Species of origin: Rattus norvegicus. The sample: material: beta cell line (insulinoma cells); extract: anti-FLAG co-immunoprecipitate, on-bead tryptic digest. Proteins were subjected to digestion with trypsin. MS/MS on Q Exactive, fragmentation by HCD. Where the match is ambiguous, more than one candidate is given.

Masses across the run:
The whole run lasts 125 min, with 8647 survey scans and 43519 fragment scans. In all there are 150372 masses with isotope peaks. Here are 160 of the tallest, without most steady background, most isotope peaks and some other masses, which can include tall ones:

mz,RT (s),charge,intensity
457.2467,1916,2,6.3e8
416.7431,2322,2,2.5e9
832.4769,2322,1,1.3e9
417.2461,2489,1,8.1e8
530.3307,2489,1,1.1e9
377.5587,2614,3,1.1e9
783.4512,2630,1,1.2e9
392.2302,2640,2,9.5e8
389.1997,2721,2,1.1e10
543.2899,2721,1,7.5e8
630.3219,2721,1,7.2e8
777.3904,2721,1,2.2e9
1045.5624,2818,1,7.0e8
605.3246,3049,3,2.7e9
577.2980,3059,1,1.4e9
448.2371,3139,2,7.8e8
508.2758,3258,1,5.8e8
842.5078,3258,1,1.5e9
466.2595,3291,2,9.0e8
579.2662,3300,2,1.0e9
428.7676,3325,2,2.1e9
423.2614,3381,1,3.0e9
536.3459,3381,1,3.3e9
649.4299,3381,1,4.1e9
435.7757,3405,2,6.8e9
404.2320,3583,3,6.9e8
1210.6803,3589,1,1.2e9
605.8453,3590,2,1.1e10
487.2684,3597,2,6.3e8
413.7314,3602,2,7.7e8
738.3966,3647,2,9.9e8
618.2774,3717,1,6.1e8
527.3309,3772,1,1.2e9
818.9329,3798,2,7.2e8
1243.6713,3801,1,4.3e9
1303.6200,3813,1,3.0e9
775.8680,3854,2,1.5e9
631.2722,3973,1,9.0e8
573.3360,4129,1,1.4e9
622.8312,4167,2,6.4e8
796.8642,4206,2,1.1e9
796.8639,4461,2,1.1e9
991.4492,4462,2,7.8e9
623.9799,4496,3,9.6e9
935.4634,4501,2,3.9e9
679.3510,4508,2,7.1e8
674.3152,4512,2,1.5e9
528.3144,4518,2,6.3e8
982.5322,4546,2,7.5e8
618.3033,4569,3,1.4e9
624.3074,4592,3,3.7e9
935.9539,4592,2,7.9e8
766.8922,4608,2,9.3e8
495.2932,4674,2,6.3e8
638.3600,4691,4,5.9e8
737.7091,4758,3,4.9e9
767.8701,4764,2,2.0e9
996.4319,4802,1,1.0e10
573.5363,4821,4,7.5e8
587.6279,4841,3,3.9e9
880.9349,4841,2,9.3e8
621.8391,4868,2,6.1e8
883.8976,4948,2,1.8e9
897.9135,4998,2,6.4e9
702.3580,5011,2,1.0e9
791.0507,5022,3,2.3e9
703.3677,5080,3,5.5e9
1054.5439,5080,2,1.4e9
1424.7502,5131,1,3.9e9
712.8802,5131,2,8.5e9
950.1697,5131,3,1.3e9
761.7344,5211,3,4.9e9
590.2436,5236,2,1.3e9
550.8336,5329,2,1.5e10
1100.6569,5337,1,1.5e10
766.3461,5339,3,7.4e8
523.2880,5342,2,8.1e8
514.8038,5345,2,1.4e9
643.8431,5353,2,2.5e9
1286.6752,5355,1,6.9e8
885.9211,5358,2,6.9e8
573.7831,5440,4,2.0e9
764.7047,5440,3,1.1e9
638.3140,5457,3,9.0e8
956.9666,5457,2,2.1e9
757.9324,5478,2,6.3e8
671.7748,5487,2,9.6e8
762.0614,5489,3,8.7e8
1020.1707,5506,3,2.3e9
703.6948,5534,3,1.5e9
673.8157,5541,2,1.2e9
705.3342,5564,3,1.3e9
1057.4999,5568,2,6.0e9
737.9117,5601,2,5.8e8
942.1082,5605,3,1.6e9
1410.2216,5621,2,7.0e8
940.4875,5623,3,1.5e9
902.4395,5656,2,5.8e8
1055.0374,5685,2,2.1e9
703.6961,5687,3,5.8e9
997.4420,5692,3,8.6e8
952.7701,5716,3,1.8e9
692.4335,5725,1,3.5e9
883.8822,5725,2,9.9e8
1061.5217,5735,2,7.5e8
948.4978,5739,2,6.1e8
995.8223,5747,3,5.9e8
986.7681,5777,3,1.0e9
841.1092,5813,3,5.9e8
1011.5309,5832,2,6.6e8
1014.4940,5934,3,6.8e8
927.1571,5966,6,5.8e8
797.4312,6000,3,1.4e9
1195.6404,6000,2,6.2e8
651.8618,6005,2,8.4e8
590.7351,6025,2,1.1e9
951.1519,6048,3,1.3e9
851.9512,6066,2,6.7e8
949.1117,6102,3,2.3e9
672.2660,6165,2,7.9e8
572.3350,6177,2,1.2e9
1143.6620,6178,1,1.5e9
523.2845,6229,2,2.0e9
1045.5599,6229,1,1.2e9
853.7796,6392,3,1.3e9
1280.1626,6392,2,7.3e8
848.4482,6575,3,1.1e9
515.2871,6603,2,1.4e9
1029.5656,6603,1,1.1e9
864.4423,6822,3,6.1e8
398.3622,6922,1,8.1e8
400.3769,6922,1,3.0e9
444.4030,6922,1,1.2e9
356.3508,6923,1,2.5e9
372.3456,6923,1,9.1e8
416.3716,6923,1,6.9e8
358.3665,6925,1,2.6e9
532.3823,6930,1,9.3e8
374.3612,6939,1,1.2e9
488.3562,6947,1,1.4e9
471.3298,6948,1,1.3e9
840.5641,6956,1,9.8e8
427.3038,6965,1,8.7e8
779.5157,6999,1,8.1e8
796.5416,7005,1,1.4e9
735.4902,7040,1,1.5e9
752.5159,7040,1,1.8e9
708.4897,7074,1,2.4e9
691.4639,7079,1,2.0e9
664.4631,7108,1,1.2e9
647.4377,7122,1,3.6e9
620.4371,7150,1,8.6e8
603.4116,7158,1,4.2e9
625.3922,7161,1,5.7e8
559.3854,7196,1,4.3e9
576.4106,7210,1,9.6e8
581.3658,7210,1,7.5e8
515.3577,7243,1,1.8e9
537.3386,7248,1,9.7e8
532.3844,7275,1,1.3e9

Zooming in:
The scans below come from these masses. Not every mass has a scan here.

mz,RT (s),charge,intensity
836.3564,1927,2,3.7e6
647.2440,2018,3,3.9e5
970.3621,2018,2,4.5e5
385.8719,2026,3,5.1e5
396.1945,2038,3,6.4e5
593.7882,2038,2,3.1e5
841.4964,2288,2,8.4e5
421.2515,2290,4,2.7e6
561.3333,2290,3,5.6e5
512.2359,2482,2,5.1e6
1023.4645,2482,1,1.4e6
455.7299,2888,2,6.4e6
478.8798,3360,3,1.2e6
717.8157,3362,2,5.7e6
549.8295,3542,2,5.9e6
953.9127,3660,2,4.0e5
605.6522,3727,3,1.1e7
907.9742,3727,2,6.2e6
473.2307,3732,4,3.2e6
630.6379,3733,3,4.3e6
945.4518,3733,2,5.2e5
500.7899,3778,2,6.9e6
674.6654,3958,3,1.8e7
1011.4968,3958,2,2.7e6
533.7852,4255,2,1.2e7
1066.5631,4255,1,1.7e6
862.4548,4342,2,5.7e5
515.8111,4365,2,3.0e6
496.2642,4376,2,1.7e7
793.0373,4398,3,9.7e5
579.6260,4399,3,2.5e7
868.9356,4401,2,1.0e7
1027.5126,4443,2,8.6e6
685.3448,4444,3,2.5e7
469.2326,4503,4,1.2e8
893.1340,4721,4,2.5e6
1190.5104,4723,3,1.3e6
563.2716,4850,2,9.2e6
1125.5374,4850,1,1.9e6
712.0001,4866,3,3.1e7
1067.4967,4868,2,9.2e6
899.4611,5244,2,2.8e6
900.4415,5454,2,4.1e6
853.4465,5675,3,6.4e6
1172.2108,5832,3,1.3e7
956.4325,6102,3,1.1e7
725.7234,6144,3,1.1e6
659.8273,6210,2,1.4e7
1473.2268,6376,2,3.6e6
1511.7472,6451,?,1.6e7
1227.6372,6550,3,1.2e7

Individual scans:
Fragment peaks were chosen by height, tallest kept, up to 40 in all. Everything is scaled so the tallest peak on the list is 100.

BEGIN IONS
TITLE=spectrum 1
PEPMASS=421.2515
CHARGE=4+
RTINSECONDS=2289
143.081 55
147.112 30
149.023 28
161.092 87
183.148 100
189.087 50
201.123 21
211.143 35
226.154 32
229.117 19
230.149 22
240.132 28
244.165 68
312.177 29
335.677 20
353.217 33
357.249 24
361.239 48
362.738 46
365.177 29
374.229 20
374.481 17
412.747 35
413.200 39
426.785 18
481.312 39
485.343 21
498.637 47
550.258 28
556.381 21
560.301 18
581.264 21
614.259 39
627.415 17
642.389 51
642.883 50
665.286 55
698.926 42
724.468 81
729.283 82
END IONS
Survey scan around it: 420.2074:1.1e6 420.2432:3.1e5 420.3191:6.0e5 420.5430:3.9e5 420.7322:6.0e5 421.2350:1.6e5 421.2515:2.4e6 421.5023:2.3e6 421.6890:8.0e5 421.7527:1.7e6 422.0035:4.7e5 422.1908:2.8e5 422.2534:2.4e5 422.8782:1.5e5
Match: STPLSDTKKPAALKPK, 99%
Assigned peaks:
mz,ion
183.148,internal PL-CO
161.092,a2
724.468,y7
244.165,y2
143.081,internal AA
642.389,y12++
189.087,b2
361.239,y10+++
498.637,y14+++
362.738,y7++
698.926,y13++
413.200,internal PLSD
481.312,internal PAALK
211.143,internal PL
353.217,internal PAAL
226.154,y2-H2O
147.112,y1
240.132,internal PAA
230.149,internal TK
556.381,y5
485.343,y4
201.123,internal LS
374.229,y14++++
426.785,y8++
627.415,y6
374.481,y14++++ isotope

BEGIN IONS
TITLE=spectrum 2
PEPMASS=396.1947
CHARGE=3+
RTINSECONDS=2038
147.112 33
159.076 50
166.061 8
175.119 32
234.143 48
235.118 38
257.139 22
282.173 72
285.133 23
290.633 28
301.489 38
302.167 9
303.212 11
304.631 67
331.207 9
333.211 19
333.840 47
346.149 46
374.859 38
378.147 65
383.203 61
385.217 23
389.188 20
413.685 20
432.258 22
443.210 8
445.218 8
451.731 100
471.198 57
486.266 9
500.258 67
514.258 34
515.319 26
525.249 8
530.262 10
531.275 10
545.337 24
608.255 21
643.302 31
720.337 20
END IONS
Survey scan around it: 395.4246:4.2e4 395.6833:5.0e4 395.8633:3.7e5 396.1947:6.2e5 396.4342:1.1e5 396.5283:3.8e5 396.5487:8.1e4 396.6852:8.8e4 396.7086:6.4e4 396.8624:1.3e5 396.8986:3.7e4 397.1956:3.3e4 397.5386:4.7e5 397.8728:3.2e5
Match: HFGEHM[Oxidation]VVSK, 99%
Assigned peaks:
mz,ion
304.631,b5++
378.147,b6++
471.198,b4
234.143,y2
374.859,prec-CH4SO+++
147.112,y1
515.319,y5-CH4SO
285.133,b2
257.139,a2
608.255,b5
333.211,y3
443.210,y8-NH3++
525.249,y9++

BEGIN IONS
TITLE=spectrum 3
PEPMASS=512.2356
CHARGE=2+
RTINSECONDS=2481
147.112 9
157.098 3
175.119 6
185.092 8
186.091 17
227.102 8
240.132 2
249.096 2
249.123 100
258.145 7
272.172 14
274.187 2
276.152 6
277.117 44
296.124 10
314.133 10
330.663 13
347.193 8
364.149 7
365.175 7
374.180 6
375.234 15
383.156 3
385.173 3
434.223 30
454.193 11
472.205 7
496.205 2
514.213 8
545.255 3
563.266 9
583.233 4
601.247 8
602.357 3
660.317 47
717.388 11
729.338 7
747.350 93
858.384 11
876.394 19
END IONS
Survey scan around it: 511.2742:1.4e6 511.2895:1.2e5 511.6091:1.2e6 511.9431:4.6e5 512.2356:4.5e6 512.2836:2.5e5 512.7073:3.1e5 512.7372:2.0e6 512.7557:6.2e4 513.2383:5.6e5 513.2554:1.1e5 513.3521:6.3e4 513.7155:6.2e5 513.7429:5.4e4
Match: FESPESAEK, 99%
Assigned peaks:
mz,ion
249.123,a2
747.350,y7
660.317,y6
277.117,b2
434.223,y4
876.394,y8
330.663,y6++
858.384,y8-H2O
296.124,internal ESP-H2O
314.133,internal ESP
563.266,y5
147.112,y1
347.193,y3
227.102,internal PE
514.213,internal PESAE
185.092,internal SP
729.338,y7-H2O
258.145,y2-H2O
364.149,b3
365.175,y7-H2O++
374.180,y7++
276.152,y2
385.173,internal PESA
545.255,y5-H2O
157.098,internal SP-CO

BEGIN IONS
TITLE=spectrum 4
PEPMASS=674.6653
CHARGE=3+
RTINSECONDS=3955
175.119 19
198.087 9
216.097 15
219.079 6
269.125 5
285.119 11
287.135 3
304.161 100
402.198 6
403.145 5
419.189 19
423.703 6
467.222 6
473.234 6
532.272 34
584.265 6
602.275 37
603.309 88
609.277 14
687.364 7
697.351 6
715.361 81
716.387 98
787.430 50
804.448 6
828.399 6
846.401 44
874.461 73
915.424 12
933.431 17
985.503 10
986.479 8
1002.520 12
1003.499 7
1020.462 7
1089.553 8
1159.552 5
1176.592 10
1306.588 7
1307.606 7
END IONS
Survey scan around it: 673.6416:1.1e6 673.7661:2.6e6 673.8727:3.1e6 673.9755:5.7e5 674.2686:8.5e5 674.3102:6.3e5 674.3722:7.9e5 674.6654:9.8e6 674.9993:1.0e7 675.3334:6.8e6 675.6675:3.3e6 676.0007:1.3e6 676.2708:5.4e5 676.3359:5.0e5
Match: KASDAEIMSSQSALALDER, 99%
Assigned peaks:
mz,ion
304.161,y2
716.387,y6
603.309,y5
715.361,b7
874.461,y8
787.430,y7
846.401,b8
602.275,b6
532.272,y4
175.119,y1
419.189,y3
933.431,b9
216.097,internal SQ
609.277,b12-H2O++
1002.520,y9
915.424,b9-H2O
985.503,y9-NH3
1176.592,y11
198.087,internal SQ-H2O
1089.553,y10
1020.462,b10
1306.588,b13
687.364,a7
402.198,b4
828.399,b8-H2O
467.222,b9++
473.234,b5
697.351,b7-H2O
584.265,b6-H2O
423.703,b8++
219.079,internal MS
403.145,internal SDAE
1159.552,y11-NH3
287.135,y2-NH3

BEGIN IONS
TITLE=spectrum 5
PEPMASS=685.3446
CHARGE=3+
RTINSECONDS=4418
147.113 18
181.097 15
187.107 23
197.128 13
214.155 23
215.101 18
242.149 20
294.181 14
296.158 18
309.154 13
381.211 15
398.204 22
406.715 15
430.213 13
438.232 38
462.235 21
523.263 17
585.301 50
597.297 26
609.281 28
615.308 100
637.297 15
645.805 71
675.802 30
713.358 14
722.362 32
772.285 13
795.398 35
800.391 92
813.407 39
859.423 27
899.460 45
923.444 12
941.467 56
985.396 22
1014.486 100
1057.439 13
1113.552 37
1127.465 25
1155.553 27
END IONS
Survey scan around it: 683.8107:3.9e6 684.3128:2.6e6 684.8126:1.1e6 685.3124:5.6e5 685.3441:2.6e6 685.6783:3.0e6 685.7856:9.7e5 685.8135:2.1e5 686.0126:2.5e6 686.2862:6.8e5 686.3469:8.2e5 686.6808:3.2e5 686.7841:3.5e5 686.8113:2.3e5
Match: KLGGDGSPTQVDVSQFGSFK, 99%
Assigned peaks:
mz,ion
1014.486,y9
615.308,b7
800.391,y7
941.467,b10
585.301,y5
899.460,y8
813.407,b9
438.232,y4
1113.552,y10
795.398,b9-H2O
1155.553,b12
597.297,b7-H2O
187.107,internal VS
398.204,b9-H2O++
462.235,b10-H2O++
147.113,y1
215.101,internal VD
381.211,y3
713.358,y6
294.181,y2

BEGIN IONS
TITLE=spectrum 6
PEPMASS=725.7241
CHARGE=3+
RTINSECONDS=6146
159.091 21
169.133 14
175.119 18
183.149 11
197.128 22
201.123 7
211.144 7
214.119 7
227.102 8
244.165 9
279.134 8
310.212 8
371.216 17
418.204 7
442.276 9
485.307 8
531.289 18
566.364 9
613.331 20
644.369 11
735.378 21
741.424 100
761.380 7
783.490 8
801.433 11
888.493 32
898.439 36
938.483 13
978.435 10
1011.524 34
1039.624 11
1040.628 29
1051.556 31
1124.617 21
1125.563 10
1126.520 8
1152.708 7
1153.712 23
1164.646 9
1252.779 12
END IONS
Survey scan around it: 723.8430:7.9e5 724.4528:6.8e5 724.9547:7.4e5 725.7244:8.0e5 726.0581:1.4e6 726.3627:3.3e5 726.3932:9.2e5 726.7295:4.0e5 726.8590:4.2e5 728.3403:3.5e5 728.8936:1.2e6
Match: IHVNGVDYLLYFPILQDR, 99%
Assigned peaks:
mz,ion
741.424,y6
898.439,b8
1011.524,b9
888.493,y7
1051.556,y8
1124.617,b10
735.378,b7
531.289,y4
175.119,y1
371.216,y6++
183.149,internal PI-CO
644.369,y5
1164.646,y9
211.144,internal PI
214.119,internal VN
418.204,y3

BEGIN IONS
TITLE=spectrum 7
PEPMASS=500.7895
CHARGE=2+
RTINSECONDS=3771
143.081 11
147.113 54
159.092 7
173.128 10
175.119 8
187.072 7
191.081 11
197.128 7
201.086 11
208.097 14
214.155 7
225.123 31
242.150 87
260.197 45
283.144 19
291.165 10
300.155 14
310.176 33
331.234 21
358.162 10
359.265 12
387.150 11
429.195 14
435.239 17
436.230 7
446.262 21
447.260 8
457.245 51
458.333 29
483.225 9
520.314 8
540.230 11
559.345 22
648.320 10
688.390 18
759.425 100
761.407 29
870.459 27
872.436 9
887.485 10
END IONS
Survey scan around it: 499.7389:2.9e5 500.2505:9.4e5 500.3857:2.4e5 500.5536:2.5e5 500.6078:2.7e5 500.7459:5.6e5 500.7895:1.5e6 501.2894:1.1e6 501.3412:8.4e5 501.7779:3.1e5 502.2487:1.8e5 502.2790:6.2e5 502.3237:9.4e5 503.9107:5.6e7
Match: LQAEIDALK, 98%
Assigned peaks:
mz,ion
759.425,y7
242.150,b2
147.113,y1
260.197,y2
225.123,b2-NH3
870.459,y8-NH3
559.345,y5
331.234,y3
446.262,y4
688.390,y6
435.239,y8-H2O++
300.155,internal IDA
429.195,internal AEID
201.086,internal AE
358.162,internal EID
887.485,y8
214.155,a2
187.072,internal DA

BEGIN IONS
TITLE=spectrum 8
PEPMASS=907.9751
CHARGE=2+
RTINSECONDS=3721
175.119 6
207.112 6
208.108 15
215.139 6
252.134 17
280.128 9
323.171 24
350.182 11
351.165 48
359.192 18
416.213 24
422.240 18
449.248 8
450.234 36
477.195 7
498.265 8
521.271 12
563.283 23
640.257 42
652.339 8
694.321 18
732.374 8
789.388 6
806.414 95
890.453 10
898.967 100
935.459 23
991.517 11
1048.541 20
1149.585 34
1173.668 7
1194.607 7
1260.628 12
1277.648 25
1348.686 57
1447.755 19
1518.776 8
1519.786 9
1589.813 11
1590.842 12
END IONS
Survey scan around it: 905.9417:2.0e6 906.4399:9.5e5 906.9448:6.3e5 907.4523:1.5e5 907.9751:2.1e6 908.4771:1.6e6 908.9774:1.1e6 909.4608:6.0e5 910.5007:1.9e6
Match: QPAAVAQTLEPGPGPPER, 99%
Assigned peaks:
mz,ion
898.967,prec-H2O++
806.414,y8
1348.686,y13
351.165,b4-NH3
450.234,b5-NH3
1149.585,y11
1277.648,y12
935.459,y9
1048.541,y10
1447.755,y14
252.134,internal PGP
208.108,b2-H2O
521.271,b6-NH3
1260.628,y12-NH3
1589.813,y16
350.182,b4-H2O
991.517,b10-H2O
280.128,b3-NH3
1519.786,y15 isotope
498.265,y4
449.248,b5-H2O
652.339,y6
1518.776,y15
789.388,y8-NH3
175.119,y1
215.139,internal TL

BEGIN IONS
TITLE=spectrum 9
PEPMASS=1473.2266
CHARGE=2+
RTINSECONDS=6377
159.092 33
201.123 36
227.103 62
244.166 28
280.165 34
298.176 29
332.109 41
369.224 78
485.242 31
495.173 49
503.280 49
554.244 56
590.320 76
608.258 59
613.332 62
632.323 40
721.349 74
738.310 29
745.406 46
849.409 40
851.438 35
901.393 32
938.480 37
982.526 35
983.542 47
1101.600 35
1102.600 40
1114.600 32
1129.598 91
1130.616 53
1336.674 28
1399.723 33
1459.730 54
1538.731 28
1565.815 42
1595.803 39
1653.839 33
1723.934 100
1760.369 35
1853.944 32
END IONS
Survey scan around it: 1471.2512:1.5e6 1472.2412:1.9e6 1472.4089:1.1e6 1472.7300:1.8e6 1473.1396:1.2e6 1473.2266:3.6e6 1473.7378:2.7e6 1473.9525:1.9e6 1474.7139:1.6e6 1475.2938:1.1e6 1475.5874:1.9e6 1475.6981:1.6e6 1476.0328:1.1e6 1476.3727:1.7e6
Match: DSEYLLQQN[Deamidated]EPNLGLDQQLLEDLQK via the M+1 peak, 55% / DSEYLLQQ[Deamidated]NEPNLGLDQQLLEDLQK via the M+1 peak, 15% / DSEYLLQQNEPN[Deamidated]LGLDQQLLEDLQK via the M+1 peak, 10% / DSEYLLQ[Deamidated]QNEPNLGLDQQLLEDLQK via the M+1 peak, 5%
Assigned peaks (first sequence):
mz,ion
1723.934,y15
721.349,b6
608.258,b5
503.280,y4
495.173,b4
745.406,y6
332.109,b3
632.323,y5
849.409,b7
1399.723,y12
1114.600,y9

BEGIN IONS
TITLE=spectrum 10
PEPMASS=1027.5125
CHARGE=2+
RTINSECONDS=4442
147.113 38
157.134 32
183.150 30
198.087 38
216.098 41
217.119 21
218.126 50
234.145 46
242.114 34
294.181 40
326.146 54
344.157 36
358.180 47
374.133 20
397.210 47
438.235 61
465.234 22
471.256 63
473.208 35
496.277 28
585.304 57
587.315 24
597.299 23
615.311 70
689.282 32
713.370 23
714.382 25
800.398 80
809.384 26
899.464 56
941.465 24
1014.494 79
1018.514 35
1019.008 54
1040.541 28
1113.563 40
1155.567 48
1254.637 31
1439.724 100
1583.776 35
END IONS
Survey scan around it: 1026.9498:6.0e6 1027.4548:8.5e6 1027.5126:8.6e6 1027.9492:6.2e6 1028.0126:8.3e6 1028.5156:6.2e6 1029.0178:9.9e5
The same neutral mass as scan 5, in a different charge state and at about the same time. Shared peaks include scan 5's y2, y4, y5, y6, y7, y8, y9 and y10.
Match: KLGGDGSPTQVDVSQFGSFK, 99%
Assigned peaks:
mz,ion
1439.724,y13
800.398,y7
1014.494,y9
615.311,b7
471.256,b5
438.235,y4
585.304,y5
899.464,y8
1019.008,prec-NH3++
1155.567,b12
216.098,internal SQ
1113.563,y10
294.181,y2
147.113,y1
198.087,internal SQ-H2O
1018.514,prec-H2O++
1583.776,y15
242.114,internal GSP
1254.637,b13
1040.541,b11
587.315,a7
941.465,b10
597.299,b7-H2O
713.370,y6

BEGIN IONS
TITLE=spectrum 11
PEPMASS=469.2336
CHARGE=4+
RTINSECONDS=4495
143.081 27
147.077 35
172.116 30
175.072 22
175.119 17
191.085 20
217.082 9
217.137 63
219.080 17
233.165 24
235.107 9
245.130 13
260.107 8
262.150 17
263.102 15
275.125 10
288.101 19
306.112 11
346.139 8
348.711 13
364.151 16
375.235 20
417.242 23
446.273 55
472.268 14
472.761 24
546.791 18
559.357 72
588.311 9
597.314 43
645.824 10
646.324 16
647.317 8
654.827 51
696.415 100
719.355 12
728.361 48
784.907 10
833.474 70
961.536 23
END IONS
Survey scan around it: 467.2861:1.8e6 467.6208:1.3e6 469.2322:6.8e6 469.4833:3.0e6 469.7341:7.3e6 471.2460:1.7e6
Match: SSMLFDTMQHHLALSR, 99%
Assigned peaks:
mz,ion
696.415,y6
559.357,y5
833.474,y7
217.137,internal ML-CO
446.273,y4
654.827,y11++
728.361,y12++
597.314,y10++
147.077,a2
472.761,y8-NH3++
417.242,y7++
961.536,y8
175.072,b2
375.235,y3
191.085,internal SM-CO
288.101,b3-H2O
546.791,y9++
175.119,y1
219.080,internal SM
262.150,y2
364.151,internal FDT
263.102,internal FD
472.268,y8-H2O++
348.711,y6++
245.130,internal ML
719.355,y12-H2O++
306.112,b3
784.907,y13++
275.125,internal HH
645.824,y11-H2O++
235.107,internal FD-CO
588.311,y10-H2O++
217.082,internal DT
260.107,internal MQ
346.139,internal FDT-H2O

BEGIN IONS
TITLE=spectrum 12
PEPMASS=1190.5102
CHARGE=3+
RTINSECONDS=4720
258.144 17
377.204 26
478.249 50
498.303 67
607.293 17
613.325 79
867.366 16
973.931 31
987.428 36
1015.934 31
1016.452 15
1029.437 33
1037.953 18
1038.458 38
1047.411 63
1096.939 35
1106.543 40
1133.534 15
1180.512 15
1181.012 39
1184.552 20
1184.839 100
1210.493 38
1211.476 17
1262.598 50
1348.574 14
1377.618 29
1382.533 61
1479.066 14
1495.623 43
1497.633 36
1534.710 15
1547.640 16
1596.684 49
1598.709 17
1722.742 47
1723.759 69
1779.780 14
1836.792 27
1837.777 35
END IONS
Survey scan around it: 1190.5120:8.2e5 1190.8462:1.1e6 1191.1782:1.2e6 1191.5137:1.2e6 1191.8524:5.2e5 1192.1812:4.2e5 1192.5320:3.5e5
Match: RLLDDISNGYDDTEDGGHTLGDCSYSYETTEK, 90%
Assigned peaks:
mz,ion
1184.839,prec-NH3+++
613.325,b5
1723.759,b15 isotope
498.303,b4
1382.533,y12
1262.598,b11
478.249,y4
1596.684,y14
1722.742,b15
1495.623,y13
1181.012,b22++ isotope
1038.458,b19++ isotope
1210.493,y10
987.428,b18++
1096.939,y20++
1029.437,b19-NH3++
1377.618,b12
1836.792,b17
377.204,y3
1037.953,b19++
607.293,y5
258.144,y2-H2O
867.366,y15++
1180.512,b22++
1779.780,b16
1348.574,b25-NH3++

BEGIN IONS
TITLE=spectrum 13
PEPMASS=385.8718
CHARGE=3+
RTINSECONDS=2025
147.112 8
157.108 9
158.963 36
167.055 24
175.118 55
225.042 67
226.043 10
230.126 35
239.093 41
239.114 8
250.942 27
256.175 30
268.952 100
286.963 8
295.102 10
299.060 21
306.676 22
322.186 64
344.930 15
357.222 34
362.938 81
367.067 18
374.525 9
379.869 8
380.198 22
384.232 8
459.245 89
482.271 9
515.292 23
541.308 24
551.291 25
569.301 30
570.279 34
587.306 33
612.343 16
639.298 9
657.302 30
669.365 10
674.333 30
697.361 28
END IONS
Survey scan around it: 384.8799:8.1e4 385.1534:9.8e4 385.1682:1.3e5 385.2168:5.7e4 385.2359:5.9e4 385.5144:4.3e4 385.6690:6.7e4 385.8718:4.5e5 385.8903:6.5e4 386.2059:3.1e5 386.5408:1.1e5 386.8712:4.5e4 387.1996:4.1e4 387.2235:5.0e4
Match: RVEPSQHFR, 99%
Assigned peaks:
mz,ion
459.245,y3
322.186,y2
175.118,y1
230.126,y3++
357.222,a3
570.279,y4-NH3
587.306,y4
657.302,y5-NH3
674.333,y5
569.301,b5
256.175,b2
697.361,b6
551.291,b5-H2O
541.308,a5
380.198,prec-NH3+++
669.365,a6
157.108,y1-H2O
482.271,b4
379.869,prec-H2O+++

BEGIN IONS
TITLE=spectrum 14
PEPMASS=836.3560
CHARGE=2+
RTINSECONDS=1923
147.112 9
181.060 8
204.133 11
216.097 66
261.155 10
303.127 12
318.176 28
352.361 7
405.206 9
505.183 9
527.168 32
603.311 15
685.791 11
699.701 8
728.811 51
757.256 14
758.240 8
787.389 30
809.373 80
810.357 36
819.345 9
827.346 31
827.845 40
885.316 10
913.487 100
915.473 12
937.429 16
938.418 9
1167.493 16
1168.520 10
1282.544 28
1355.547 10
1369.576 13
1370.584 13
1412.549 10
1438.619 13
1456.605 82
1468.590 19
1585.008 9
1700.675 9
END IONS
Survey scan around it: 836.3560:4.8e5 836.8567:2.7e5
Match: SQSSDTEQPSPTSGGGK with a sodium ion in place of a proton (+21.982 Da) (unlocalised), 90%
Assigned peaks:
mz,ion
1456.605,y15
216.097,b2
728.811,y15++
827.845,prec-NH3++
527.168,b5
827.346,prec-H2O++
787.389,y9
1282.544,y13
318.176,y4
603.311,y7
757.256,b7
1370.584,y14 isotope
1369.576,y14
303.127,b3
204.133,y2
885.316,b8
261.155,y3
147.112,y1
405.206,y5

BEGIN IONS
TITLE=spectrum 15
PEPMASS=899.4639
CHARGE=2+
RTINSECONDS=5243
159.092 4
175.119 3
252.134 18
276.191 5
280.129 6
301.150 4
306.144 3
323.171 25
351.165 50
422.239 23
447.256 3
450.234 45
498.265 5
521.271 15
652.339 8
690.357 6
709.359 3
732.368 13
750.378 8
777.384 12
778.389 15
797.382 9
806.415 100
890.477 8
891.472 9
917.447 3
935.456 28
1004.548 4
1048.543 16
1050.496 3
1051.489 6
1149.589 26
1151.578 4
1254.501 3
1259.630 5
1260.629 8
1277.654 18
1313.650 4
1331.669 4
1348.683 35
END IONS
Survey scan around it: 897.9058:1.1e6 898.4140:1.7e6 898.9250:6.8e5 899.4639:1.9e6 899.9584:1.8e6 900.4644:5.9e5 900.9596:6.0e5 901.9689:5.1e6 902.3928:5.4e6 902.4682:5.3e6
Compared with scan 8, the neutral mass is about 17.02 Da lighter. Recurring here: scan 8's y4, y6, y8, y9, y10, y11, y12 and y13.
Match: [Gln->pyro-Glu]-QPAAVAQTLEPGPGPPER, 99%
Assigned peaks:
mz,ion
806.415,y8
351.165,b4
450.234,b5
1348.683,y13
935.456,y9
1149.589,y11
323.171,a4
422.239,a5
252.134,a3
1277.654,y12
1048.543,y10
521.271,b6
732.368,b8-H2O
1260.629,y12-NH3
652.339,y6
750.378,b8
280.129,b3
498.265,y4
1259.630,y12-H2O
301.150,internal AQT
1331.669,y13-NH3
175.119,y1
709.359,y7
917.447,y9-H2O

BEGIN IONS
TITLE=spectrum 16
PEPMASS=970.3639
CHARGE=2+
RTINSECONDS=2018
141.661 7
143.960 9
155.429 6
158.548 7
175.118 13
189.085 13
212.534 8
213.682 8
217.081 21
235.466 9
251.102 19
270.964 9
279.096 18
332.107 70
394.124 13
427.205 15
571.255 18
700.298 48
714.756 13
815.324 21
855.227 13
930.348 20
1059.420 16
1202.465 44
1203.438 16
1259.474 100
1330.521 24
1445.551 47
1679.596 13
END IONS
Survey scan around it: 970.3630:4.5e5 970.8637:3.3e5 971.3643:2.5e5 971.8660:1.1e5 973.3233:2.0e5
Match: SEDYDAGGSQDDEGSHDR, 99%
Assigned peaks:
mz,ion
1259.474,y12
332.107,b3
700.298,y6
1445.551,y14
1202.465,y11
1330.521,y13
217.081,b2
815.324,y7
930.348,y8
251.102,internal DY-CO
571.255,y5
279.096,internal DY
427.205,y3
175.118,y1
394.124,internal DYD
714.756,y14-NH3++
189.085,a2

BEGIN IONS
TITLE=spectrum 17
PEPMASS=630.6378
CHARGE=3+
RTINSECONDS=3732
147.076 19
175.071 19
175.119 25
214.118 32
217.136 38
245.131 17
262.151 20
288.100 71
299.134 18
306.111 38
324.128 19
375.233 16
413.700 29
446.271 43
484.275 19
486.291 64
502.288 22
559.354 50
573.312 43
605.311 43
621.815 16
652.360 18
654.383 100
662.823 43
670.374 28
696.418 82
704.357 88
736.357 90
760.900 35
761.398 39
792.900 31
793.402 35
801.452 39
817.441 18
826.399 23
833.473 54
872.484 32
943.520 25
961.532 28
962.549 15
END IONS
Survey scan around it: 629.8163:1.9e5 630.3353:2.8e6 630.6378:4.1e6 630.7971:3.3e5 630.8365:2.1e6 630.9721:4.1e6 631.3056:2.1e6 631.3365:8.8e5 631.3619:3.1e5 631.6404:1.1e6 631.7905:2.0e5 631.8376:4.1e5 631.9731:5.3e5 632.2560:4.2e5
Compared with scan 11, this peptide measures about 15.99 Da heavier. Recurring here: scan 11's y1, y2, y3, y4, y5, y6, y7 and y8. Shifted by that mass, divided by the ion's charge: scan 11's y10++ to 605.311, y11++ to 662.823, y12++ to 736.357, y13++ to 792.900.
Match: SSMLFDTM[Oxidation]QHHLALSR, 99%
Assigned peaks:
mz,ion
736.357,y12++
704.357,y12-CH4SO++
696.418,y6
288.100,b3-H2O
833.473,y7
559.354,y5
446.271,y4
573.312,y10-CH4SO++
605.311,y10++
662.823,y11++
761.398,y13-CH4SO++ isotope
217.136,internal ML-CO
306.111,b3
760.900,y13-CH4SO++
793.402,y13++ isotope
792.900,y13++
961.532,y8
943.520,y8-H2O
175.119,y1
262.151,y2
175.071,b2
147.076,a2
245.131,internal ML
375.233,y3

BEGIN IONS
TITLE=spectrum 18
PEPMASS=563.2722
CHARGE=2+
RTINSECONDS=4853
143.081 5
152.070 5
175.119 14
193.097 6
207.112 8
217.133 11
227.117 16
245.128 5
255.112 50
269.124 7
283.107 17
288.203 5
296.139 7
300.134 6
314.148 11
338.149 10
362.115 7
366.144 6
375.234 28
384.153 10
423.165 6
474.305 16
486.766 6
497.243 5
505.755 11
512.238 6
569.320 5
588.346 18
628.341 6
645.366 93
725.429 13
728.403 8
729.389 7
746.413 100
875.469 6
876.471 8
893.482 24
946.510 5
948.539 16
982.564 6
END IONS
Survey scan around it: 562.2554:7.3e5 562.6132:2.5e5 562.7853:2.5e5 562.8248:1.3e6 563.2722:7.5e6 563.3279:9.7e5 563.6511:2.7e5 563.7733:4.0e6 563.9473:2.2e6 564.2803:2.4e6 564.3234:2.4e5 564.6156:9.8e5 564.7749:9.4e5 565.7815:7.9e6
Match: C[Dioxidation]PFTGNVSIR, 90%
Assigned peaks:
mz,ion
746.413,y7
645.366,y6
375.234,y3
893.482,y8
588.346,y5
474.305,y4
175.119,y1
217.133,internal PF-CO
728.403,y7-H2O
729.389,y7-NH3
362.115,b3-H2O
875.469,y8-H2O
628.341,y6-NH3
486.766,y9-H2O++
288.203,y2
245.128,internal PF

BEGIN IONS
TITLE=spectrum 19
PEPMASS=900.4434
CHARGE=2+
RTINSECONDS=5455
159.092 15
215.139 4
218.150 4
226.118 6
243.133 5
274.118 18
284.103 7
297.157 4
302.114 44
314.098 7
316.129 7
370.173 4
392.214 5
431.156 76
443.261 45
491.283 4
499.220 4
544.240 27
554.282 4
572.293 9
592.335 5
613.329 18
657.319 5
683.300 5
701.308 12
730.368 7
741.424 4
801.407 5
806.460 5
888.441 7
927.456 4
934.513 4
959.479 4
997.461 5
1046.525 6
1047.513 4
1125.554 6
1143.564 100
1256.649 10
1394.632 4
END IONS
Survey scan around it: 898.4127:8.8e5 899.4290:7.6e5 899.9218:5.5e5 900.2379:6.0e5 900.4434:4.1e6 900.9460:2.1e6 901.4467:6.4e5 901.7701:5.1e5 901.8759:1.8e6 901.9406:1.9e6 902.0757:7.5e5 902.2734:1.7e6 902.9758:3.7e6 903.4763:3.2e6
Match: DWELLPSASASAEPQAK, 99%
Assigned peaks:
mz,ion
1143.564,y12
431.156,b3
443.261,y4
302.114,b2
544.240,b4
274.118,a2
159.092,immonium W
1256.649,y13
888.441,y9
316.129,internal WE
730.368,y7
284.103,b2-H2O
226.118,internal PQ
1125.554,y12-H2O
243.133,internal EL
801.407,y8
657.319,b5
297.157,internal PQA
215.139,internal EL-CO
218.150,y2
959.479,y10

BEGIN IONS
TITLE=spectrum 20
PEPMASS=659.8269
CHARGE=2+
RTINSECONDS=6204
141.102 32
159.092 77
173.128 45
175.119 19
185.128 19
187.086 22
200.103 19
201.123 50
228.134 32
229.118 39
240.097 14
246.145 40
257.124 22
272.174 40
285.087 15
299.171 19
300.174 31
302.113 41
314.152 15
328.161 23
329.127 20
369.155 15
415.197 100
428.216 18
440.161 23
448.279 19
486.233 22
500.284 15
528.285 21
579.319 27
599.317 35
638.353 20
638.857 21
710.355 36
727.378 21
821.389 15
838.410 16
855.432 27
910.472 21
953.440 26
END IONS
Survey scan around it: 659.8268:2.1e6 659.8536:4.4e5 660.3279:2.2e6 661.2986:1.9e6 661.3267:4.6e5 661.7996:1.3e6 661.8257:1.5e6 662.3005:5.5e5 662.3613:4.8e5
Match: IWDLAQQMSLN, 99%
Assigned peaks:
mz,ion
415.197,b3
159.092,immonium W
201.123,internal SL
173.128,internal SL-CO
302.113,internal WD
272.174,a2
246.145,y2
229.118,y2-NH3
710.355,b6-NH3
599.317,b5
228.134,y2-H2O
300.174,b2
855.432,b7
328.161,internal AQQ
486.233,internal WDLA
257.124,internal QQ
727.378,b6
528.285,b4
185.128,internal LA
200.103,internal AQ
428.216,internal DLAQ
838.410,b7-NH3
500.284,a4

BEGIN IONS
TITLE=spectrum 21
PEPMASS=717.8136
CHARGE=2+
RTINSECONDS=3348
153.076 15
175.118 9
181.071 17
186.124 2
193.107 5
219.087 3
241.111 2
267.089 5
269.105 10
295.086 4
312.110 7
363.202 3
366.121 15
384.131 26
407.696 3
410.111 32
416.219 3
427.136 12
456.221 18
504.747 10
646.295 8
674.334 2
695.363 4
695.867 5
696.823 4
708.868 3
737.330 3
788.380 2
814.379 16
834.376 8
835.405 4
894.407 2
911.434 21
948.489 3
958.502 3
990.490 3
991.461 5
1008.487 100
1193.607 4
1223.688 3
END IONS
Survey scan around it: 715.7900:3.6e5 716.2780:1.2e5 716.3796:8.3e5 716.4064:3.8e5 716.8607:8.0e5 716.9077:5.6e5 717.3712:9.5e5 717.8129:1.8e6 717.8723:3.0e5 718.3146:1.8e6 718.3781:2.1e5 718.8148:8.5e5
Match: [Carbamyl]-HMDPPPAPMQDR, 90%
Assigned peaks:
mz,ion
1008.487,y9
911.434,y8
456.221,y8++
181.071,b1
814.379,y7
153.076,a1
427.136,b3
504.747,y9++
175.118,y1
646.295,y5
312.110,b2
991.461,y9-NH3
363.202,internal PPPA
407.696,y7++
894.407,y8-NH3

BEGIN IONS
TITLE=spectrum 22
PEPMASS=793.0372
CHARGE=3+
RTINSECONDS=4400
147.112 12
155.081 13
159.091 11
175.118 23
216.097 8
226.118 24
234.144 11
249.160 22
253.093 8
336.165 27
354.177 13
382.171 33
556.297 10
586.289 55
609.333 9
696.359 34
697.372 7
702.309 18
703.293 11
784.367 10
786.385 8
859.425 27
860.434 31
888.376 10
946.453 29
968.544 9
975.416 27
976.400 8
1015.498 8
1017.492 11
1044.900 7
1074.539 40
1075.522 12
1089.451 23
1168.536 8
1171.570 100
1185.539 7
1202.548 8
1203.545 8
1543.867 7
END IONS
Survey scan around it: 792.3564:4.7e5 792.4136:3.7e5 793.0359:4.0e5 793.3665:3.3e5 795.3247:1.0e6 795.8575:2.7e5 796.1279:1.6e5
Match: ADETQGTSQSSLPGASYSYTGIR via the M+1 peak, 90%
Assigned peaks:
mz,ion
1171.570,y11
586.289,y11++
696.359,y6
860.434,y7 isotope
946.453,y8
859.425,y7
226.118,internal PGA
175.118,y1
155.081,internal PG
1017.492,y9
703.293,b7
609.333,y5
216.097,internal SQ

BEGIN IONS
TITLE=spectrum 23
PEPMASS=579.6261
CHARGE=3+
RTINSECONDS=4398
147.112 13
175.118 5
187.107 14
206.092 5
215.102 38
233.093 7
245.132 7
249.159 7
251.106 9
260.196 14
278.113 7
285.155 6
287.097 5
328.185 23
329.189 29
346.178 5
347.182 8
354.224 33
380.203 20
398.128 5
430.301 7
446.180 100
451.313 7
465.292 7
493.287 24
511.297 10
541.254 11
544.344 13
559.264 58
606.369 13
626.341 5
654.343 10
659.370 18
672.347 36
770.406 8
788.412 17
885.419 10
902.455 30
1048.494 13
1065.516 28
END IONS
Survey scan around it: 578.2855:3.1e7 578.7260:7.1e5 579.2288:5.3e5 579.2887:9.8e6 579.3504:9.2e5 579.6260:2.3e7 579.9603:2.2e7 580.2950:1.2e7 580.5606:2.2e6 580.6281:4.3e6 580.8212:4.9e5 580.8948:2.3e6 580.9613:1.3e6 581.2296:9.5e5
Match: RGPC[Dioxidation]IIYNEDNGIIK, 85%
Assigned peaks:
mz,ion
446.180,b4
559.264,b5
672.347,b6
902.455,y8
1065.516,y9
659.370,y6
788.412,y7
260.196,y2
1048.494,y9-NH3
147.112,y1
544.344,y5
541.254,b5-H2O
654.343,b6-H2O
770.406,y7-H2O
278.113,internal YN
430.301,y4
285.155,internal NGI
287.097,internal DNG

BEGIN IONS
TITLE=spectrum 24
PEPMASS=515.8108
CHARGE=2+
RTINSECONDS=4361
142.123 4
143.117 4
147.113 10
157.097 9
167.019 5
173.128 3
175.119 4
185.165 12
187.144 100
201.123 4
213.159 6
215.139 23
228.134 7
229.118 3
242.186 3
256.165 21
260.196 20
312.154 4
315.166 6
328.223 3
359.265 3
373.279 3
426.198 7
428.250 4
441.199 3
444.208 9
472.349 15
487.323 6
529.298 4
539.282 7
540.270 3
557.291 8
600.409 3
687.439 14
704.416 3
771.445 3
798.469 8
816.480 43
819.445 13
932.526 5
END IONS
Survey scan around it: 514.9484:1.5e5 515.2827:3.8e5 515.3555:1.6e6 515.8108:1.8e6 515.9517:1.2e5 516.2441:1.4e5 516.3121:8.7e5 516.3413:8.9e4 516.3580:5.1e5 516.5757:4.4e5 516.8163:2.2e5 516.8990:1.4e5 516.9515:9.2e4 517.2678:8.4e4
Match: TIESINILK, 99%
Assigned peaks:
mz,ion
187.144,a2
816.480,y7
215.139,b2
260.196,y2
687.439,y6
147.113,y1
444.208,internal ESIN
798.469,y7-H2O
228.134,internal IN
315.166,internal SIN
487.323,y4
428.250,internal SINI
201.123,internal SI
373.279,y3
173.128,internal SI-CO
242.186,y2-H2O
600.409,y5

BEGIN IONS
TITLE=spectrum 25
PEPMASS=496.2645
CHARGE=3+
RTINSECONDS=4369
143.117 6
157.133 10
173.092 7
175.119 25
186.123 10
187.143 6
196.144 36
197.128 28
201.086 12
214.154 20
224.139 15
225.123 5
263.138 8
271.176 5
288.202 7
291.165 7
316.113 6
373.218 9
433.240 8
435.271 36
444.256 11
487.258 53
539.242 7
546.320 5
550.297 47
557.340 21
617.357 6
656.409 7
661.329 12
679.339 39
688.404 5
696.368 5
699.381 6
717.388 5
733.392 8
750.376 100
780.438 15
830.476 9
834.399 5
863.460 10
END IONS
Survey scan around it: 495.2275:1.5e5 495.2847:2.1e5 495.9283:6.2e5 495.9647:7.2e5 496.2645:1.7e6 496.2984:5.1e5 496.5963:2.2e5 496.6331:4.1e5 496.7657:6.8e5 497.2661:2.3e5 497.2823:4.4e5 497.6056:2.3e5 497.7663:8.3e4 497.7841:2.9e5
Match: ALPSNSPMAALAASGK via the M+1 peak, 85%
Assigned peaks:
mz,ion
157.133,a2
186.123,y2-H2O
433.240,y5
173.092,y4-NH3++
291.165,y3
617.357,y7
546.320,y6
688.404,y8

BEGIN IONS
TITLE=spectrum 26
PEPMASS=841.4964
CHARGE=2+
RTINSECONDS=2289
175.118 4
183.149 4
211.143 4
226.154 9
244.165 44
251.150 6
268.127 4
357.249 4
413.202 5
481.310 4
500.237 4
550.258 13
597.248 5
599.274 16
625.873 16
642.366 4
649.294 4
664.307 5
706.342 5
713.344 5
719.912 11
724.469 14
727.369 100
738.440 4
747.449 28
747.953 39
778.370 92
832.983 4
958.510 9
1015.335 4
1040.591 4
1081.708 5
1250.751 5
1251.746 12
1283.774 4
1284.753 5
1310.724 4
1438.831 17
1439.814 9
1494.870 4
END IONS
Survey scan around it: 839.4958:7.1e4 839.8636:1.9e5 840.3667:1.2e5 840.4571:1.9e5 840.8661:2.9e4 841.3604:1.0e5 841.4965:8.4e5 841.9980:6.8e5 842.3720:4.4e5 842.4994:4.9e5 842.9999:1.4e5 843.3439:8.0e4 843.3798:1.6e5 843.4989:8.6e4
Match: STPLSDTKKPAALKPK, 90%
Assigned peaks:
mz,ion
244.165,y2
747.953,y14++ isotope
747.449,y14++
1438.831,b14
724.469,y7
719.912,b14++
226.154,y2-H2O
958.510,b9
1081.708,y10
413.202,internal PLSD
832.983,prec-NH3++
268.127,b3-H2O
1310.724,b13
481.310,internal PAALK
738.440,y14-H2O++
1283.774,y12

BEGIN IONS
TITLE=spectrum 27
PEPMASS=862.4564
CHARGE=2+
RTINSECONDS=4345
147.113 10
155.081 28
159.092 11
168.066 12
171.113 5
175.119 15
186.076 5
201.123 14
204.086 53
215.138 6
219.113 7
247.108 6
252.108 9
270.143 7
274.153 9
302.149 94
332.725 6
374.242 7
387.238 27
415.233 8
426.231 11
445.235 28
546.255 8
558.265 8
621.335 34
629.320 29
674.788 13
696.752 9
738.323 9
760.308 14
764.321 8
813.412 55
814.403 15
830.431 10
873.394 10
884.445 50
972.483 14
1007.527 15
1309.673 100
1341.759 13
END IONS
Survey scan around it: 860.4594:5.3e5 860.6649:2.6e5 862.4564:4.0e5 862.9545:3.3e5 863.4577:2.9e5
Match: GPFLPASAVAPSPSPSNK, 90%
Assigned peaks:
mz,ion
1309.673,y14
302.149,b3
813.412,y8
884.445,y9
629.320,y6
155.081,b2
387.238,a4
426.231,internal PASAV
147.113,y1
274.153,a3
415.233,b4
171.113,internal AV

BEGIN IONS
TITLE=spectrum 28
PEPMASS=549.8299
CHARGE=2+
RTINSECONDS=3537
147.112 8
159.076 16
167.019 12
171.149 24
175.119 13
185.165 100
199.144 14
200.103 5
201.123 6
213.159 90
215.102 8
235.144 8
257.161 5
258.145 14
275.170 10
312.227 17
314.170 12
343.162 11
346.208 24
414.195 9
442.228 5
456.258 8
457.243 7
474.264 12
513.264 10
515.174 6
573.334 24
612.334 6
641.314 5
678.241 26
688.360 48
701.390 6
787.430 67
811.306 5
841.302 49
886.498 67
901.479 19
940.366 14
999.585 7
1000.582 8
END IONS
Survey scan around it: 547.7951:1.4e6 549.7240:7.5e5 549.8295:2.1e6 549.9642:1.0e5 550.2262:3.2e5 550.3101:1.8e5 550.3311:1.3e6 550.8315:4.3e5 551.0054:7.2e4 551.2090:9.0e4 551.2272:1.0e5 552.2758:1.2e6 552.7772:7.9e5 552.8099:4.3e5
Match: VLVVDVQAQK, 99%
Assigned peaks:
mz,ion
185.165,a2
213.159,b2
787.430,y7
886.498,y8
688.360,y6
573.334,y5
346.208,y3
171.149,internal VV-CO
312.227,b3
199.144,internal VV
258.145,y2-NH3
314.170,internal VVD
474.264,y4
343.162,internal DVQ
275.170,y2
414.195,internal DVQA
147.112,y1
1000.582,y9 isotope
215.102,internal VD
456.258,y4-H2O
999.585,y9
457.243,y4-NH3
442.228,internal VDVQ
257.161,y2-H2O
200.103,internal QA

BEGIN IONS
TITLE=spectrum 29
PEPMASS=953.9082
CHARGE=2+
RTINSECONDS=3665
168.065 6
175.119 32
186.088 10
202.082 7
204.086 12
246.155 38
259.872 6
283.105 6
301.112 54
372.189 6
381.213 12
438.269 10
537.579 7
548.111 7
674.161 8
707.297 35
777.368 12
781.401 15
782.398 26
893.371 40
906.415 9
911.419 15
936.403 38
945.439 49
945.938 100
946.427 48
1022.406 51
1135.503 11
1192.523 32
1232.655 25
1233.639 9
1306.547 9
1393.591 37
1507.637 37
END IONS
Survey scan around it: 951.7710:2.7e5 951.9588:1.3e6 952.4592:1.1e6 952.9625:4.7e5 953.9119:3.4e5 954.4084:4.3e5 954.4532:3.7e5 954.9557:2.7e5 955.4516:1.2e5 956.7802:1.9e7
Match: ANDVNSNGIEWSSENDR, 99%
Assigned peaks:
mz,ion
301.112,b3
1022.406,y8
893.371,y7
1507.637,y13
1393.591,y12
707.297,y6
1192.523,y10
175.119,y1
1135.503,y9
186.088,b2
1306.547,y11
202.082,internal NS
372.189,internal SNGI
283.105,b3-H2O

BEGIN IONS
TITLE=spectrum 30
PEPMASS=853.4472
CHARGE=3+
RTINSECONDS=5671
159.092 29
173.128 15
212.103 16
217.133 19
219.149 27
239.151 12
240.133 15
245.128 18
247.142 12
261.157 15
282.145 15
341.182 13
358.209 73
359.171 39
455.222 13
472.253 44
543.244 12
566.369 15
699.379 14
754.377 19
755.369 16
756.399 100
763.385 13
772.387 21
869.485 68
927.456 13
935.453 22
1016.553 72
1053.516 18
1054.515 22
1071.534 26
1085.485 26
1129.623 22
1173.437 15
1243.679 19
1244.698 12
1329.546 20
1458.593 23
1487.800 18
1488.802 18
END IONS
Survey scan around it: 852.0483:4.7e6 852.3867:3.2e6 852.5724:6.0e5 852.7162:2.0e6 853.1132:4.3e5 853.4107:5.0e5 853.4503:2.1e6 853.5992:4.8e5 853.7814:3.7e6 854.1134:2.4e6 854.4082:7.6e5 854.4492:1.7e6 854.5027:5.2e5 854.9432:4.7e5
Match: QKIEGSEPTTPFNLFIGNLNPNK, 99%
Assigned peaks:
mz,ion
756.399,y7
358.209,y3
1016.553,y9
869.485,y8
472.253,y4
359.171,internal PFN
1071.534,b10
1054.515,b10-NH3
772.387,b7
754.377,b7-H2O
1243.679,y11
217.133,internal PF-CO
1053.516,b10-H2O
245.128,internal PF
1488.802,y13 isotope
1487.800,y13
212.103,internal NP
240.133,b2-NH3
261.157,y2
699.379,y6
341.182,y3-NH3
455.222,y4-NH3
763.385,b14-NH3++
239.151,b2-H2O

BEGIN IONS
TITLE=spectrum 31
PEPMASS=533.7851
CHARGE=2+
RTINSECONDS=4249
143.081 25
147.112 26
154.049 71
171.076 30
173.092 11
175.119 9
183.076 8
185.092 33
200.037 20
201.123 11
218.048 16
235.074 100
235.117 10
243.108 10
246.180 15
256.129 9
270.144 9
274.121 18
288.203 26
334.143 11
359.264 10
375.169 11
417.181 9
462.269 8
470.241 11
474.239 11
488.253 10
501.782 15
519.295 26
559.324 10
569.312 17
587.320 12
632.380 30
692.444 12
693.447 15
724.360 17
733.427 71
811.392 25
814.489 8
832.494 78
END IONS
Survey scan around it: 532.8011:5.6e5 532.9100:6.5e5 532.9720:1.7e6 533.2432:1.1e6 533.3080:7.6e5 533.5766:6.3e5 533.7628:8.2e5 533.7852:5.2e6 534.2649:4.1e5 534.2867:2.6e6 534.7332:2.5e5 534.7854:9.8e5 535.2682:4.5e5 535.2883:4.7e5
Match: SM[Oxidation]VTLGCLVK, 99%
Assigned peaks:
mz,ion
235.074,b2
832.494,y8
733.427,y7
171.076,b2-CH4SO
632.380,y6
147.112,y1
519.295,y5
274.121,internal LGC
246.180,y2
501.782,prec-CH4SO++
334.143,b3
201.123,internal VT
375.169,internal TLGC
359.264,y3
270.144,b3-CH4SO
417.181,b4-H2O
462.269,y4
814.489,y8-H2O

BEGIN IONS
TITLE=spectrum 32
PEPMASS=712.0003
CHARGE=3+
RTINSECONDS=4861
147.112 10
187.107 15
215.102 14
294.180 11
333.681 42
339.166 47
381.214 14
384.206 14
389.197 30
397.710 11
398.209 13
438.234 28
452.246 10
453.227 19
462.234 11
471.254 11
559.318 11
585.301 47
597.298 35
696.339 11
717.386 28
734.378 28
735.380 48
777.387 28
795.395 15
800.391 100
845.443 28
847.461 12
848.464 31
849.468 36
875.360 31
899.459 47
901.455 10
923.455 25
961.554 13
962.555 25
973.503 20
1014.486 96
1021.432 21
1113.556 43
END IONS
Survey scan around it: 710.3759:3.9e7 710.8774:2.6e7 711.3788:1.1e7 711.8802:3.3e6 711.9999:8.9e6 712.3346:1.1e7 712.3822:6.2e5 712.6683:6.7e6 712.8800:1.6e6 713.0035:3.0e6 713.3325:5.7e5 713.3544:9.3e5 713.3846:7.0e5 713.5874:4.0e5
Compared with scan 5, the neutral mass is about 79.97 Da heavier. Shared peaks include that scan's y2, y3, y4, y5, y7, y8, y9 and y10. Moved by the same mass: scan 5's b10 to 1021.432.
Match: KLGGDGS[Phospho]PTQVDVSQFGSFK, 95%
Assigned peaks:
mz,ion
800.391,y7
1014.486,y9
585.301,y5
899.459,y8
1113.556,y10
597.298,b7-H3PO4
875.360,b9-H2O
438.234,y4
923.455,b10-H3PO4
1021.432,b10
187.107,internal VS
795.395,b9-H3PO4
381.214,y3
215.102,internal VD
294.180,y2
696.339,y6-NH3
462.234,b10-H3PO4++
471.254,b5
147.112,y1

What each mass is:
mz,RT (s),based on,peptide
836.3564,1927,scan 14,"SQSSDTEQPSPTSGGGK, carrying a sodium ion in place of a proton (+21.982 Da) at an undetermined site"
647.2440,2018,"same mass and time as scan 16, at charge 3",SEDYDAGGSQDDEGSHDR
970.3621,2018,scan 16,SEDYDAGGSQDDEGSHDR
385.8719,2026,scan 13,RVEPSQHFR
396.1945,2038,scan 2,HFGEHM[Oxidation]VVSK
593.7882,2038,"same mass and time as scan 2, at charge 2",HFGEHM[Oxidation]VVSK
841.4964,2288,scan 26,STPLSDTKKPAALKPK
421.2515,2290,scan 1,STPLSDTKKPAALKPK
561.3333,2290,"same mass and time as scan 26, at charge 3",STPLSDTKKPAALKPK
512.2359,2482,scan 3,FESPESAEK
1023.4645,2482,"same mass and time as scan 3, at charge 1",FESPESAEK
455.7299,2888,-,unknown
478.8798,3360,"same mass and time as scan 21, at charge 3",[Carbamyl]-HMDPPPAPMQDR
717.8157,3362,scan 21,[Carbamyl]-HMDPPPAPMQDR
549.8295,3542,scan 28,VLVVDVQAQK
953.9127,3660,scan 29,ANDVNSNGIEWSSENDR
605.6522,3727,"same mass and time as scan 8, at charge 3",QPAAVAQTLEPGPGPPER
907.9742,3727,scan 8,QPAAVAQTLEPGPGPPER
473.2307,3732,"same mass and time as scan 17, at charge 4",SSMLFDTM[Oxidation]QHHLALSR
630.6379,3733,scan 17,SSMLFDTM[Oxidation]QHHLALSR
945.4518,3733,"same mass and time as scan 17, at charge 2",SSMLFDTM[Oxidation]QHHLALSR
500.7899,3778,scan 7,LQAEIDALK
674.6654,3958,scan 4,KASDAEIMSSQSALALDER
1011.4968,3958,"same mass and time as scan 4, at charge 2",KASDAEIMSSQSALALDER
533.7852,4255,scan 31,SM[Oxidation]VTLGCLVK
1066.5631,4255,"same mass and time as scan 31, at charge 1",SM[Oxidation]VTLGCLVK
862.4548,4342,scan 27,GPFLPASAVAPSPSPSNK
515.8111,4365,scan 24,TIESINILK
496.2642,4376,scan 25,ALPSNSPMAALAASGK via the M+1 peak
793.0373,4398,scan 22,ADETQGTSQSSLPGASYSYTGIR via the M+1 peak
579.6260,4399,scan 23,RGPC[Dioxidation]IIYNEDNGIIK
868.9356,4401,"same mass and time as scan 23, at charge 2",RGPC[Dioxidation]IIYNEDNGIIK
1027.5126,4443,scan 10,KLGGDGSPTQVDVSQFGSFK
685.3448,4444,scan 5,KLGGDGSPTQVDVSQFGSFK
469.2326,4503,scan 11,SSMLFDTMQHHLALSR
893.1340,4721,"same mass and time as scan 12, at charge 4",RLLDDISNGYDDTEDGGHTLGDCSYSYETTEK
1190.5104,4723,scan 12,RLLDDISNGYDDTEDGGHTLGDCSYSYETTEK
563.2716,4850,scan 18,C[Dioxidation]PFTGNVSIR
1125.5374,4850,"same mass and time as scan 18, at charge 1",C[Dioxidation]PFTGNVSIR
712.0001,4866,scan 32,KLGGDGS[Phospho]PTQVDVSQFGSFK
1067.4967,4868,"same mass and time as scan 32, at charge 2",KLGGDGS[Phospho]PTQVDVSQFGSFK
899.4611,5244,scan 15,[Gln->pyro-Glu]-QPAAVAQTLEPGPGPPER
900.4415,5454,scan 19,DWELLPSASASAEPQAK
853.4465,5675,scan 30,QKIEGSEPTTPFNLFIGNLNPNK
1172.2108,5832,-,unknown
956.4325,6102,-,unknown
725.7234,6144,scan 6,IHVNGVDYLLYFPILQDR
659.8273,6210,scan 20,IWDLAQQMSLN
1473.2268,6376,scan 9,DSEYLLQQN[Deamidated]EPNLGLDQQLLEDLQK via the M+1 peak (uncertain)
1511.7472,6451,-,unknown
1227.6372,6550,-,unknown